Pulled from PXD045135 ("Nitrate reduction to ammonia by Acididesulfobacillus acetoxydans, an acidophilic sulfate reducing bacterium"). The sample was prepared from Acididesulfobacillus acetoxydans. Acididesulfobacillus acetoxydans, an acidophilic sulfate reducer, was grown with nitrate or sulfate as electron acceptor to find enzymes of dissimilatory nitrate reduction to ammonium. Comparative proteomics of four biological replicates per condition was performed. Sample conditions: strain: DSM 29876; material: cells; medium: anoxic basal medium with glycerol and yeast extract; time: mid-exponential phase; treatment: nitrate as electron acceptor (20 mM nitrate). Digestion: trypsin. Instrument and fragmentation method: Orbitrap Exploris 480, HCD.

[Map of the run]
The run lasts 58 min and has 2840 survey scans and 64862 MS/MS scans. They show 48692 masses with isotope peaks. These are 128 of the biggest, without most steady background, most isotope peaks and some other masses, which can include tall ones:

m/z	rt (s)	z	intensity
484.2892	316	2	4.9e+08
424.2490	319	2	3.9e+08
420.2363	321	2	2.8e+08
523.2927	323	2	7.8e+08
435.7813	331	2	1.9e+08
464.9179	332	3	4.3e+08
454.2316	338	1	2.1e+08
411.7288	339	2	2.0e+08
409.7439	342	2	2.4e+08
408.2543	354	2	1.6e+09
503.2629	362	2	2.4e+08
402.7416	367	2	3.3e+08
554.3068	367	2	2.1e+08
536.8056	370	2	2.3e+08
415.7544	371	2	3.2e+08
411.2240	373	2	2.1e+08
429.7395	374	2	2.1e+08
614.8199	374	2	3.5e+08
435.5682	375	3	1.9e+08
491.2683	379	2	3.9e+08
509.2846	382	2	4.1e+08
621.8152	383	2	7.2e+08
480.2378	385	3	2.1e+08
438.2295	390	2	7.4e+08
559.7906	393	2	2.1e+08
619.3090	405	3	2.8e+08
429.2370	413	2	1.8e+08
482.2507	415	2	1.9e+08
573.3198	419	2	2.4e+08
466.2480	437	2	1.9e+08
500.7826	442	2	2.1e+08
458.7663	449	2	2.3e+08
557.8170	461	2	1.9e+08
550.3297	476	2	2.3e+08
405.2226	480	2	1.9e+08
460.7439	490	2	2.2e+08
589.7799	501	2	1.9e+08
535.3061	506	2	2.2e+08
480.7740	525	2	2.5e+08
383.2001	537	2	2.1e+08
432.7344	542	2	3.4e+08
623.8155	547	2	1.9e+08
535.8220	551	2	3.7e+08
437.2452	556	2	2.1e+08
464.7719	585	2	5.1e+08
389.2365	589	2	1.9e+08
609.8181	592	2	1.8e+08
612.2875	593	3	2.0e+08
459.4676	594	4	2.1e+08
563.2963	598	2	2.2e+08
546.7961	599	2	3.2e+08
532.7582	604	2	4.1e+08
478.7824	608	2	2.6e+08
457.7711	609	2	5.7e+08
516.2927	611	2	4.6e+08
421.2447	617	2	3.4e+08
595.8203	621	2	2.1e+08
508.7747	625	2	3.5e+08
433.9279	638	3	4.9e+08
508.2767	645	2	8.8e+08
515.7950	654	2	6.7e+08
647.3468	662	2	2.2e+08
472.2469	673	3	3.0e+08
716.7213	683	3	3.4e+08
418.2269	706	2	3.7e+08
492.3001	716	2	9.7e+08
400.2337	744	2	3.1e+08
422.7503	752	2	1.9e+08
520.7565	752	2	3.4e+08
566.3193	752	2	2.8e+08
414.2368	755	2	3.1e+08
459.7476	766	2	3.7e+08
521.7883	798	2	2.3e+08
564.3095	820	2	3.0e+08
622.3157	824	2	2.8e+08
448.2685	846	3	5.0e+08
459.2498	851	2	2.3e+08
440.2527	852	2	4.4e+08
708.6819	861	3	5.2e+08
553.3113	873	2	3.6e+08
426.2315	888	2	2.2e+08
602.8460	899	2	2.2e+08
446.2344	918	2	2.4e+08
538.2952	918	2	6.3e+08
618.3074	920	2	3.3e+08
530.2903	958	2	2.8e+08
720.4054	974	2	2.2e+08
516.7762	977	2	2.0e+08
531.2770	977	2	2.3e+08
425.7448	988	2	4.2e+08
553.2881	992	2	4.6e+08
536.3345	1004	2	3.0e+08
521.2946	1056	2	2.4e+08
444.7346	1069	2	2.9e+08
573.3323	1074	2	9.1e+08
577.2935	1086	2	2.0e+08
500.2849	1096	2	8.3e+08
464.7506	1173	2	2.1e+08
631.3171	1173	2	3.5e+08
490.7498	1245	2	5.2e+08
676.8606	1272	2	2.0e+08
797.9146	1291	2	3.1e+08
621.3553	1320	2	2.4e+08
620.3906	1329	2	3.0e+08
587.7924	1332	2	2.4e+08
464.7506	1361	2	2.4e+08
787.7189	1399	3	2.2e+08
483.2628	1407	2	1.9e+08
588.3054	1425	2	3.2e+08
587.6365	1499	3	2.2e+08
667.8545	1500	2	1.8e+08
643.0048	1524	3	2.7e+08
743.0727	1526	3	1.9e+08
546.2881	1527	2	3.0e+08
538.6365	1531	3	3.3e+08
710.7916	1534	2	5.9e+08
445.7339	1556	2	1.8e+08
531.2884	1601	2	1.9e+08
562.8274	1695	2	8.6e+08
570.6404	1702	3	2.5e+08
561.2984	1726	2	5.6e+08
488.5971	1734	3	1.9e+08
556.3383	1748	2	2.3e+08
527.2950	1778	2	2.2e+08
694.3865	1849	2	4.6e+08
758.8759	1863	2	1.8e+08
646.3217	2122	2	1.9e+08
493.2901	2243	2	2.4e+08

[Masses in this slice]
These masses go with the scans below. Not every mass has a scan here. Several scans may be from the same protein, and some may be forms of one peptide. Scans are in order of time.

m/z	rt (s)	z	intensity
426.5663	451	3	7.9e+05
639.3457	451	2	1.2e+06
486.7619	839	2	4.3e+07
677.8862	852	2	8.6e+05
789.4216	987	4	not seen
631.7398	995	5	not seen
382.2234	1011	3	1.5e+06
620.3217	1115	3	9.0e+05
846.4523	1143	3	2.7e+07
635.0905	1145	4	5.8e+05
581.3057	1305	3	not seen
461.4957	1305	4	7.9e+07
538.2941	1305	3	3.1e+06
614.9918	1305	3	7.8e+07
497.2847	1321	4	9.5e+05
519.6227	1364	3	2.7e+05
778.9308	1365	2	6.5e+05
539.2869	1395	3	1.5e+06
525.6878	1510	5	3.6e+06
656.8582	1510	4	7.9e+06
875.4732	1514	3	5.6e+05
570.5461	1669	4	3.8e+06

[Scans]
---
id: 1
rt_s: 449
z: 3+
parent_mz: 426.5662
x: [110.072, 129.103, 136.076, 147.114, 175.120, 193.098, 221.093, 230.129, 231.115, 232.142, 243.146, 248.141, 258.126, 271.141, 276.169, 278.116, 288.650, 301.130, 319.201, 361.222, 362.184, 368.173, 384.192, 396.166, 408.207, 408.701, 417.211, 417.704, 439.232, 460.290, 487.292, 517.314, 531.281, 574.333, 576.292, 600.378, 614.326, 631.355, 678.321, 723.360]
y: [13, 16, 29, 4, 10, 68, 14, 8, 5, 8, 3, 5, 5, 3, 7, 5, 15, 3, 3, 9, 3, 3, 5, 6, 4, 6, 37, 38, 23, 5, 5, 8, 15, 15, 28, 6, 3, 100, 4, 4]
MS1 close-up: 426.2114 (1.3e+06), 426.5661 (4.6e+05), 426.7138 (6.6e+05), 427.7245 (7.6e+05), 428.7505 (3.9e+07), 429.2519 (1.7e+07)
Rank 1: TKSGIIM[Oxidation]PDTAK, 90%
Assigned peaks: 129.103 y1-H2O | 147.114 y1 | 319.201 y3 | 487.292 b5 | 531.281 y5 | 600.378 b6 | 678.321 y6

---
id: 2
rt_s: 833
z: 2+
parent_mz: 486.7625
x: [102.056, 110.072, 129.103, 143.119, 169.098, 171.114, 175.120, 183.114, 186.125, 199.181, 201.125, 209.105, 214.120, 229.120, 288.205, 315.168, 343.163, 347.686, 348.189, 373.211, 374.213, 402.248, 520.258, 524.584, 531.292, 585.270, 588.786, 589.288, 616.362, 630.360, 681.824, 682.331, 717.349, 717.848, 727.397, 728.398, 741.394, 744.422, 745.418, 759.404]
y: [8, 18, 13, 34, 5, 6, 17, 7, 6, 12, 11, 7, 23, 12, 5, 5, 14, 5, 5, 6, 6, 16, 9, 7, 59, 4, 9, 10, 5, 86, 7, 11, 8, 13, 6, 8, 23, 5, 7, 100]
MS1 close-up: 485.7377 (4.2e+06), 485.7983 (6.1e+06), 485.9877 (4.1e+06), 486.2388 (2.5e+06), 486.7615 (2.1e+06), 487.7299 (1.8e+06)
Rank 1: GGVEVENLR, 99%
Assigned peaks: 102.056 imm. E | 175.120 y1 | 186.125 a3 | 201.125 int. VE-CO | 214.120 b3 | 229.120 int. VE | 288.205 y2 | 315.168 a4 | 343.163 b4 | 402.248 y3 | 531.292 y4 | 630.360 y5 | 741.394 y6-H2O | 759.404 y6

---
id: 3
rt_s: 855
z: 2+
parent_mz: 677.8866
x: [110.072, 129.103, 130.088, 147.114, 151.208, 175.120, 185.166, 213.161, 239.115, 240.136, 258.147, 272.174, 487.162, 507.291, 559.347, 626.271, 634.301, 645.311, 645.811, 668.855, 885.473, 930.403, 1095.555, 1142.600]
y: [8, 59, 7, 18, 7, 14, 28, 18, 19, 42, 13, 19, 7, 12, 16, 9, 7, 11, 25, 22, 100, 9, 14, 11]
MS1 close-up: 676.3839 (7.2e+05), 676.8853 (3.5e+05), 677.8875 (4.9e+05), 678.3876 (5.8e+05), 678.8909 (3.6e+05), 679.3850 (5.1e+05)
Rank 1: LVEKPGGDLGEIK, 99%
Assigned peaks: 129.103 y1-H2O | 130.088 y1-NH3 | 147.114 y1 | 185.166 a2 | 213.161 b2 | 240.136 int. EK-H2O | 258.147 int. EK | 507.291 y10^2 | 559.347 y5 | 885.473 y9 | 1095.555 b11 | 1142.600 y11

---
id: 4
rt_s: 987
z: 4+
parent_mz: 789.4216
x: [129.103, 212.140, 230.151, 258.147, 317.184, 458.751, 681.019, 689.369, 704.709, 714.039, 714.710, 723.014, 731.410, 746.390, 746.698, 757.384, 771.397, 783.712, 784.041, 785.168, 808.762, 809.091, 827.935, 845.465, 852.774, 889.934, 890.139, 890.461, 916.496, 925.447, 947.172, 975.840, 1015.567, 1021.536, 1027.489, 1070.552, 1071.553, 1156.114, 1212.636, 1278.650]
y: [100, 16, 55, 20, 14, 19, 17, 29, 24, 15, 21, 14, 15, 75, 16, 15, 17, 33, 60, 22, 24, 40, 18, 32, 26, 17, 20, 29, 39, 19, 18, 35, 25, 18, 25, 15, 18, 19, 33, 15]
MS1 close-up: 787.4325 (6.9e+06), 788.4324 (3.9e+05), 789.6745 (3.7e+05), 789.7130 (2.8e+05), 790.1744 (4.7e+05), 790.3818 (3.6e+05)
Rank 1: TKSGIIMPDTAKEKPQEGEVVAVGPGKMEK, 90%
Assigned peaks: 129.103 y1-H2O | 212.140 b2-H2O | 230.151 b2 | 258.147 y2-H2O | 317.184 b3 | 458.751 y9^2 | 681.019 b19^3 | 689.369 y6 | 714.039 b20^3 | 731.410 b7 | 746.390 y7 | 785.168 prec-NH3^4 | 808.762 y23^3 | 809.091 y23^3 M+1 | 827.935 y16^2 | 845.465 y8 | 890.139 y25^3 | 916.496 y9 | 975.840 y28^3 | 1015.567 y10 | 1070.552 b20^2 | 1212.636 y23^2

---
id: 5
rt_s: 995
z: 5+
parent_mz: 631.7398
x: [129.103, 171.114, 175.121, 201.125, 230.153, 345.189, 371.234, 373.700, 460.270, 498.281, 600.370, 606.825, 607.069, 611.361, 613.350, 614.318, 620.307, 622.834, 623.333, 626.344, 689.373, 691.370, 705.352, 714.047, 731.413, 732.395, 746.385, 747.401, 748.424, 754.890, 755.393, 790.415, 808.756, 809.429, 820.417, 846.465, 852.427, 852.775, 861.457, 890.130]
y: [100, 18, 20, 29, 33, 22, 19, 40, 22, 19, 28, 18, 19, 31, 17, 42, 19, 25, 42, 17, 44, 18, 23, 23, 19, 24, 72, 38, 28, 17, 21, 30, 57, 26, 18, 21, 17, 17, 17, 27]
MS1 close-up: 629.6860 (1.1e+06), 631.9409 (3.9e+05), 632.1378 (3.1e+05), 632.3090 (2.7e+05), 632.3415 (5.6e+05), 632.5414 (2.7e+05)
The same neutral mass as scan 4, in a different charge state and at about the same time. The peaks in common include that scan's b2, b7, b20^3, y6, y7, y23^3 and y25^3.
Rank 1: TKSGIIMPDTAKEKPQEGEVVAVGPGKMEK, 60%; or other, 40%
Assigned peaks: 129.103 y1-H2O | 230.153 b2 | 345.189 y6^2 | 373.700 y7^2 | 600.370 b6 | 689.373 y6 | 714.047 b20^3 | 731.413 b7 | 746.385 y7 | 790.415 b15-H2O^2 | 808.756 y23^3 | 852.427 y24^3 | 890.130 y25^3

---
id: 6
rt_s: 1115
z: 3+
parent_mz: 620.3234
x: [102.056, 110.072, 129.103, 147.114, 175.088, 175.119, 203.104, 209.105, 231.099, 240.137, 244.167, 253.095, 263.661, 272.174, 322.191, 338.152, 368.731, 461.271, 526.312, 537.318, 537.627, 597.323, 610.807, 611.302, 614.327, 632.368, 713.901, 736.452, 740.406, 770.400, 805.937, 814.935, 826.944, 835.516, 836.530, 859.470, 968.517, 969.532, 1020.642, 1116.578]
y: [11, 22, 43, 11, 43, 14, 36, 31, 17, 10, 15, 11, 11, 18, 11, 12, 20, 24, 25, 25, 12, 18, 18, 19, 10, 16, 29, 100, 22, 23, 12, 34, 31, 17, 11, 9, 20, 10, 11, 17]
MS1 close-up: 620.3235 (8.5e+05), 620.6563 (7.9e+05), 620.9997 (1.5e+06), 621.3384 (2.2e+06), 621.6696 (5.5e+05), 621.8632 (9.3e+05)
Rank 1: TEW[Oxidation]YNEGKVPLHTLR, 90%
Assigned peaks: 102.056 imm. E | 110.072 imm. H | 175.119 y1 | 203.104 a2 | 231.099 b2 | 263.661 y4^2 | 368.731 y6^2 | 526.312 y4 | 614.327 prec-H2O^3 | 632.368 y11^2 | 713.901 y12^2 | 736.452 y6 | 805.937 y13-H2O^2 | 814.935 y13^2 | 835.516 y7 | 1020.642 y9

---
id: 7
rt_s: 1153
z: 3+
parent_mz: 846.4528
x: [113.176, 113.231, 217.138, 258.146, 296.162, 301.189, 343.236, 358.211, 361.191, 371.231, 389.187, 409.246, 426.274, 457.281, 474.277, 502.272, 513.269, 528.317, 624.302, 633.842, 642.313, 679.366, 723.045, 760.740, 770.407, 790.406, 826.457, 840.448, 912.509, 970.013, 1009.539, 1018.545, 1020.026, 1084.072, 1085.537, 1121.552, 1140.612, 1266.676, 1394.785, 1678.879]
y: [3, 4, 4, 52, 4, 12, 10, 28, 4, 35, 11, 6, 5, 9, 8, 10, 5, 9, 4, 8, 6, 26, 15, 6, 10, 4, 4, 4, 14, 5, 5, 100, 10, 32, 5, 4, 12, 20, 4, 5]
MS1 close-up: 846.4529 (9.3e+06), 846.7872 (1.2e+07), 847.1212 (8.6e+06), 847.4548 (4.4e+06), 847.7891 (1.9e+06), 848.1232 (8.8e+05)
Rank 1: SGIIMPDTAKEKPQEGEVVAVGPGK, 99%
Assigned peaks: 258.146 b3 | 301.189 y3 | 343.236 a4 | 358.211 y4 | 371.231 b4 | 457.281 y5 | 474.277 a5 | 502.272 b5 | 513.269 int. PDTAK | 528.317 y6 | 633.842 y13^2 | 642.313 int. PDTAKE | 760.740 y22^3 | 826.457 y16^2 | 840.448 prec-H2O^3 | 970.013 y19^2 | 1009.539 y20-H2O^2 | 1018.545 y20^2 | 1084.072 y21^2 | 1140.612 y22^2 | 1266.676 y13 | 1394.785 y14

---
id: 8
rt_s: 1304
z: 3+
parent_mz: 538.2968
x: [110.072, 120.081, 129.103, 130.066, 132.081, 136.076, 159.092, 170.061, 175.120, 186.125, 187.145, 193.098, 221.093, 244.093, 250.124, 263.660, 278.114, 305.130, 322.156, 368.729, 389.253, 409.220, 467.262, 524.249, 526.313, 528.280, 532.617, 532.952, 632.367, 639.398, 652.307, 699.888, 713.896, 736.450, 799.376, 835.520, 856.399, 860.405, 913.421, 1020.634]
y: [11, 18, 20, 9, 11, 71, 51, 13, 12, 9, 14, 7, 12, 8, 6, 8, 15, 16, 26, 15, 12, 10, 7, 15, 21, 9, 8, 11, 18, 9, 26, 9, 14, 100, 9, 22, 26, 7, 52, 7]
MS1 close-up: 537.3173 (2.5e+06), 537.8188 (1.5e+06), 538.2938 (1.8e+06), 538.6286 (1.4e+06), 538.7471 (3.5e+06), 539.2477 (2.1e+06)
Compared with scan 6, this peptide measures about 246.08 Da lighter. The peaks in common include that scan's y4, y4^2, y6, y6^2, y7, y9, y11^2 and y12^2.
Rank 1: WYNEGKVPLHTLR, 99%
Assigned peaks: 110.072 imm. H | 136.076 imm. Y | 159.092 imm. W | 175.120 y1 | 186.125 y3-H2O^2 | 244.093 int. NE | 263.660 y4^2 | 278.114 int. YN | 322.156 a2 | 368.729 y6^2 | 389.253 y3 | 526.313 y4 | 532.617 prec-NH3^3 | 532.952 prec-NH3^3 M+1 | 632.367 y11^2 | 639.398 y5 | 713.896 y12^2 | 736.450 y6 | 835.520 y7 | 860.405 b7-NH3 | 1020.634 y9

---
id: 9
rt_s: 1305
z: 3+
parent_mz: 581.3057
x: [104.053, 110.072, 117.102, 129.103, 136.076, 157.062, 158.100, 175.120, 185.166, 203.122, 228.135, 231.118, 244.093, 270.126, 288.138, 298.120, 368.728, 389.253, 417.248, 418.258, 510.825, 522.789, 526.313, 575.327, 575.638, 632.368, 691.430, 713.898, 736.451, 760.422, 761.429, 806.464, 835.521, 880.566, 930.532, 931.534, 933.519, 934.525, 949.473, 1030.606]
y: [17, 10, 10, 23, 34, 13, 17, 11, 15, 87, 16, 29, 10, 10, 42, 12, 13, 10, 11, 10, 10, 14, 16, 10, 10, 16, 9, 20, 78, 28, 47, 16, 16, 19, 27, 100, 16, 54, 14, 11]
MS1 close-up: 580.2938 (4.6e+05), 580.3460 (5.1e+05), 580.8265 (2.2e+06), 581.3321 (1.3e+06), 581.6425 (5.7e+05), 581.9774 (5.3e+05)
Relative to scan 8, the neutral mass is about 129.03 Da heavier. Recurring here: scan 8's y1, y3, y4, y6, y6^2, y7, y11^2 and y12^2.
Rank 1: EWYNEGKVPLHTLR, 99%
Assigned peaks: 110.072 imm. H | 136.076 imm. Y | 175.120 y1 | 288.138 a2 | 298.120 b2-H2O | 368.728 y6^2 | 389.253 y3 | 510.825 y9^2 | 526.313 y4 | 575.638 prec-NH3^3 | 632.368 y11^2 | 713.898 y12^2 | 736.451 y6 | 835.521 y7

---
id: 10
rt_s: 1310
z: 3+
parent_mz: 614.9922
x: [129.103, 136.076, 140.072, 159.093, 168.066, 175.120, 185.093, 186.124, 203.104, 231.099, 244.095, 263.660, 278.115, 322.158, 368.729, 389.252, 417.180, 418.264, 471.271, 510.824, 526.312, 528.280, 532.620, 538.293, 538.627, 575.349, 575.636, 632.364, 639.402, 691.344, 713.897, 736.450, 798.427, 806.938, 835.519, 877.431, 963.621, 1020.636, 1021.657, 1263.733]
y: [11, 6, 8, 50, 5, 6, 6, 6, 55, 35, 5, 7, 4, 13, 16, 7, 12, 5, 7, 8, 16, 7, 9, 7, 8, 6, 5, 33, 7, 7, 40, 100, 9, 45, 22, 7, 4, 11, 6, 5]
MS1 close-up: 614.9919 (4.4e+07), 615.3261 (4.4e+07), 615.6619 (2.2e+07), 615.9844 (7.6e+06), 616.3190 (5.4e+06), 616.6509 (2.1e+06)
Relative to scan 6, the neutral mass is about 15.99 Da lighter. Shared peaks include that scan's y4, y4^2, y6, y6^2, y7, y9, y11^2 and y12^2. Moved by the same mass, divided by the ion's charge: scan 6's y13^2 to 806.938.
Rank 1: TEWYNEGKVPLHTLR, 99%
Assigned peaks: 136.076 imm. Y | 159.093 imm. W | 175.120 y1 | 186.124 y3-H2O^2 | 203.104 a2 | 231.099 b2 | 244.095 int. NE | 263.660 y4^2 | 278.115 int. YN | 368.729 y6^2 | 389.252 y3 | 417.180 b3 | 418.264 y7^2 | 510.824 y9^2 | 526.312 y4 | 538.293 y13^3 | 538.627 y13^3 M+1 | 575.349 y10^2 | 632.364 y11^2 | 639.402 y5 | 713.897 y12^2 | 736.450 y6 | 798.427 y13-NH3^2 | 806.938 y13^2 | 835.519 y7 | 963.621 y8 | 1020.636 y9 | 1263.733 y11

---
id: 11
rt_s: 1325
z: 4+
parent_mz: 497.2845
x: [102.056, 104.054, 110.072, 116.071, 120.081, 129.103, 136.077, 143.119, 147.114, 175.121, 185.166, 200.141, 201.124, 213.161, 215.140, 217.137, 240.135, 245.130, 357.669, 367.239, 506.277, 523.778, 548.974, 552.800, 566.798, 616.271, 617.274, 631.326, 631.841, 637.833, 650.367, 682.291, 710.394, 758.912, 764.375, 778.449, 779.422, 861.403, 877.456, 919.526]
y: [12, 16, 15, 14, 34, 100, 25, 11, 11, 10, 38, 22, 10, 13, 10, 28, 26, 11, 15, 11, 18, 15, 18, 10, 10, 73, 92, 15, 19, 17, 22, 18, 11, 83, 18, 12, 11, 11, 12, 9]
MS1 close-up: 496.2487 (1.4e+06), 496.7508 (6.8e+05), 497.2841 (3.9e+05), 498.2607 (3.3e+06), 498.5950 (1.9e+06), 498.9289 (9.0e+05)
Rank 1: LVEKPGGDLGEIKYQLAR, 90%
Assigned peaks: 102.056 imm. E | 136.077 imm. Y | 175.121 y1 | 185.166 a2 | 213.161 b2 | 506.277 y14^3 | 548.974 y15^3 | 650.367 y5 | 710.394 y13^2 | 758.912 y14^2 | 778.449 y6

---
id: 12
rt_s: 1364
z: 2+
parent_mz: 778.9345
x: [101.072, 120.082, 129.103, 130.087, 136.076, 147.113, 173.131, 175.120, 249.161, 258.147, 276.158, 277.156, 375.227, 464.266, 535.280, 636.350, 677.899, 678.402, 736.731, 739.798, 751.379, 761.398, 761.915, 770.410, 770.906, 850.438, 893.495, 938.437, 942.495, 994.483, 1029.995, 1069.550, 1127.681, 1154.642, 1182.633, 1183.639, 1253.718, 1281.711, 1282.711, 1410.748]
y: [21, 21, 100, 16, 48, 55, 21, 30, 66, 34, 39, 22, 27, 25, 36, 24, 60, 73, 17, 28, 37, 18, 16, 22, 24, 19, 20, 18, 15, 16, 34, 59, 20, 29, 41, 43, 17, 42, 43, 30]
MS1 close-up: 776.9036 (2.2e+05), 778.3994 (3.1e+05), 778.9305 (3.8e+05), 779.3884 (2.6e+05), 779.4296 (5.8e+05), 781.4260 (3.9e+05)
Rank 1: SDLPRPQFQIVEK, 90%
Assigned peaks: 101.072 imm. Q | 120.082 imm. F | 129.103 y1-H2O | 130.087 y1-NH3 | 147.113 y1 | 258.147 y2-H2O | 276.158 y2 | 375.227 y3 | 535.280 b9^2 | 677.899 y11^2 | 678.402 y11^2 M+1 | 770.410 prec-NH3^2 | 770.906 prec-NH3^2 M+1 | 1069.550 b9 | 1154.642 a10 | 1182.633 b10 | 1183.639 b10 M+1 | 1253.718 a11 | 1281.711 b11 | 1282.711 b11 M+1 | 1410.748 b12

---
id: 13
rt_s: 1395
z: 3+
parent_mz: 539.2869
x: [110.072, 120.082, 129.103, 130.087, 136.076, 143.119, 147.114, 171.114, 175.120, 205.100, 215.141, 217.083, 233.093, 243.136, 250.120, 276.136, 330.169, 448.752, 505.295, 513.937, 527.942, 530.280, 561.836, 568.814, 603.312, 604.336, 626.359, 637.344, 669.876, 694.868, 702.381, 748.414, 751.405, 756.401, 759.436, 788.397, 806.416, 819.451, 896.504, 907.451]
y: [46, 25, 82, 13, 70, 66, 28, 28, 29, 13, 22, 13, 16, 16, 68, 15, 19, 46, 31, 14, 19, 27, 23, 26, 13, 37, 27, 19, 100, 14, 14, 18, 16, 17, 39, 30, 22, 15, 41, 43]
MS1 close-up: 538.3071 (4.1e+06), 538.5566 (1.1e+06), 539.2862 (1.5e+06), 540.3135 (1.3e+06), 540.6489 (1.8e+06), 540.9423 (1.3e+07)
Rank 1: NYSELLHEDLKVR, 99%
Assigned peaks: 110.072 imm. H | 136.076 imm. Y | 175.120 y1 | 215.141 int. EL-CO | 217.083 int. SE | 243.136 int. EL | 250.120 a2 | 330.169 int. SEL | 448.752 y7^2 | 505.295 y8^2 | 561.836 y9^2 | 626.359 y10^2 | 669.876 y11^2 | 751.405 y12^2 | 759.436 y6 | 896.504 y7

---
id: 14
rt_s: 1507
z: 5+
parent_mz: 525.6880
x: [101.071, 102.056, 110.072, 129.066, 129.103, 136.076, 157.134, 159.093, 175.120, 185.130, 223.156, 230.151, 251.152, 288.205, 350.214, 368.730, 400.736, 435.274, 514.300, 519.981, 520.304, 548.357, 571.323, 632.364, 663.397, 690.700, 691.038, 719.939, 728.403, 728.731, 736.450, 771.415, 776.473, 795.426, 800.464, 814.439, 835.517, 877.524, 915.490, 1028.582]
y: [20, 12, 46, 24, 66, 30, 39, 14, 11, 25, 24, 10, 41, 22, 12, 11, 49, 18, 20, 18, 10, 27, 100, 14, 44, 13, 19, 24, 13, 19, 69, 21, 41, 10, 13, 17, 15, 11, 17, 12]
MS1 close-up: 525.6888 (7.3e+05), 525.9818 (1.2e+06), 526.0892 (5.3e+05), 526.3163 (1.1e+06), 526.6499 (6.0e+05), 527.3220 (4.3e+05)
Compared with scan 10, this peptide measures about 781.45 Da heavier. The peaks in common include scan 10's y1, y6, y6^2, y7 and y11^2.
Rank 1: LAGAEIARTEWYNEGKVPLHTLR, 90%
Assigned peaks: 102.056 imm. E | 110.072 imm. H | 136.076 imm. Y | 157.134 a2 | 159.093 imm. W | 175.120 y1 | 185.130 b2 | 288.205 y2 | 368.730 y6^2 | 632.364 y11^2 | 690.700 y17^3 | 691.038 y17^3 M+1 | 728.403 y18^3 | 728.731 y18^3 M+1 | 736.450 y6 | 771.415 y19^3 | 835.517 y7
Probable co-eluting peptide: HLALILDTKGPEIR (3+, m/z 525.98): 251.152 b2 | 435.274 b4 | 514.300 y4 | 548.357 b5 | 571.323 y5 | 776.473 b7 | 800.464 y7 | 877.524 b8 | 915.490 y8 | 1028.582 y9

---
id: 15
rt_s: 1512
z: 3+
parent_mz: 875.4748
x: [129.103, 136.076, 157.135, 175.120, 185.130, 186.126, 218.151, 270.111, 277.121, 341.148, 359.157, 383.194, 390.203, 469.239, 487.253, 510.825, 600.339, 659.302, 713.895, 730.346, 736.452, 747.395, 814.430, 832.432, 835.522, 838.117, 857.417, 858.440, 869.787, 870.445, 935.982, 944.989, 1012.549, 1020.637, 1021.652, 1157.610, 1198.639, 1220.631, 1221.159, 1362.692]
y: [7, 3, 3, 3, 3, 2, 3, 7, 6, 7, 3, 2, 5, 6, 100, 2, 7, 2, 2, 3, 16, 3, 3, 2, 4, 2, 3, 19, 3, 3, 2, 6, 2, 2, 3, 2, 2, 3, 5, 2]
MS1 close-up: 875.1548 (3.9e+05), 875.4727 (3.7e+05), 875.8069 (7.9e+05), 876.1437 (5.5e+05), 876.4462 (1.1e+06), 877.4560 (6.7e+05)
The same neutral mass as scan 14, in a different charge state and at about the same time. The peaks in common include scan 14's b2, y1, y6 and y7.
Rank 1: LAGAEIARTEWYNEGKVPLHTLR, 90%
Assigned peaks: 136.076 imm. Y | 157.135 a2 | 175.120 y1 | 185.130 b2 | 186.126 y3-H2O^2 | 510.825 y9^2 | 713.895 y12^2 | 736.452 y6 | 835.522 y7 | 935.982 b17-H2O^2 | 944.989 b17^2 | 1012.549 b10 | 1020.637 y9 | 1198.639 b11

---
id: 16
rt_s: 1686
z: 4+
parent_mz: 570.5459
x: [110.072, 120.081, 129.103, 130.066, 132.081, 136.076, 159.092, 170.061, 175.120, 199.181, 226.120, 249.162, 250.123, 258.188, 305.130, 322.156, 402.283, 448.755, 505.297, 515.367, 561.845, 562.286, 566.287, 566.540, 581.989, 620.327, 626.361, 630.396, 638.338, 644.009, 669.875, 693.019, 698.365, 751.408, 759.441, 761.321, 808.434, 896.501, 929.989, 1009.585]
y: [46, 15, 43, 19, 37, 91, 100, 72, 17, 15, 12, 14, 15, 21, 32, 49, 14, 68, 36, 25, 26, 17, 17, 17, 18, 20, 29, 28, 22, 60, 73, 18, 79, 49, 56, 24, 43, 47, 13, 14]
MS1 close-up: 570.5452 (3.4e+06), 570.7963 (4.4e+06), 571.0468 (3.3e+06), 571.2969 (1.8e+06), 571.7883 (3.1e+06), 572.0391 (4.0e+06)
Against scan 13, the neutral mass is about 663.32 Da heavier. The peaks in common include scan 13's y6, y7, y7^2, y8^2, y9^2, y10^2, y11^2 and y12^2.
Rank 1: WYADKNYSELLHEDLKVR, 99%
Assigned peaks: 110.072 imm. H | 136.076 imm. Y | 159.092 imm. W | 175.120 y1 | 258.188 y4^2 | 322.156 a2 | 402.283 y3 | 448.755 y7^2 | 505.297 y8^2 | 515.367 y4 | 561.845 y9^2 | 566.287 prec-NH3^4 | 566.540 prec-NH3^4 M+1 | 581.989 y14^3 | 620.327 y15^3 | 626.361 y10^2 | 630.396 y5 | 644.009 y16^3 | 669.875 y11^2 | 698.365 y17^3 | 751.408 y12^2 | 759.441 y6 | 761.321 b6-NH3 | 808.434 y13^2 | 896.501 y7 | 929.989 y15^2 | 1009.585 y8

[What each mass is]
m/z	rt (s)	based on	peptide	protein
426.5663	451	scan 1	TKSGIIM[Oxidation]PDTAK	groES
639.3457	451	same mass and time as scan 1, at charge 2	TKSGIIM[Oxidation]PDTAK	groES
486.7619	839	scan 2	GGVEVENLR	rpsC
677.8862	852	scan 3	LVEKPGGDLGEIK	Tetratricopeptide repeat protein (A0A8S0WY42)
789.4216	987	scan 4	TKSGIIMPDTAKEKPQEGEVVAVGPGKMEK	groES
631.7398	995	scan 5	TKSGIIMPDTAKEKPQEGEVVAVGPGKMEK (uncertain)	groES, if the peptide is right
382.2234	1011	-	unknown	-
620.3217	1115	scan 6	TEW[Oxidation]YNEGKVPLHTLR	rpsC
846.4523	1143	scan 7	SGIIMPDTAKEKPQEGEVVAVGPGK	groES
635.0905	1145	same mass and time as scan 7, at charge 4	SGIIMPDTAKEKPQEGEVVAVGPGK	groES
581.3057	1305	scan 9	EWYNEGKVPLHTLR	rpsC
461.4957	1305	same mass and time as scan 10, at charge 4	TEWYNEGKVPLHTLR	rpsC
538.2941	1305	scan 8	WYNEGKVPLHTLR	rpsC
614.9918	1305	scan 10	TEWYNEGKVPLHTLR	rpsC
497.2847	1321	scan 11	LVEKPGGDLGEIKYQLAR	Tetratricopeptide repeat protein (A0A8S0WY42)
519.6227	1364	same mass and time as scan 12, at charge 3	SDLPRPQFQIVEK	Tetratricopeptide repeat protein (A0A8S0WY42)
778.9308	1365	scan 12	SDLPRPQFQIVEK	Tetratricopeptide repeat protein (A0A8S0WY42)
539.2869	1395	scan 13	NYSELLHEDLKVR	rpsC
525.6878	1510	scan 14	LAGAEIARTEWYNEGKVPLHTLR	rpsC
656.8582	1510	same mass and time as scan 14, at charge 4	LAGAEIARTEWYNEGKVPLHTLR	rpsC
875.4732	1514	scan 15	LAGAEIARTEWYNEGKVPLHTLR	rpsC
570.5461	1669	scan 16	WYADKNYSELLHEDLKVR	rpsC

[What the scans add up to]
- Scans 1, 4 and 7: 3 peptides of Co-chaperonin GroES (groES, A0A8S0XB40). These scans cover residues 21-50 of its 94 residues. Scan 5 may belong here too.
- Scans 2, 6, 8, 9, 10, 13, 14, 15 and 16: 7 peptides of Small ribosomal subunit protein uS3 (rpsC, A0A8S0XVA3). These scans cover residues 22-39, 79-87 and 156-178 of its 219 residues.
- Scans 3, 11 and 12: 3 peptides of Tetratricopeptide repeat protein (DEACI_1935, A0A8S0WY42). These scans cover residues 47-59 and 76-93 of its 386 residues.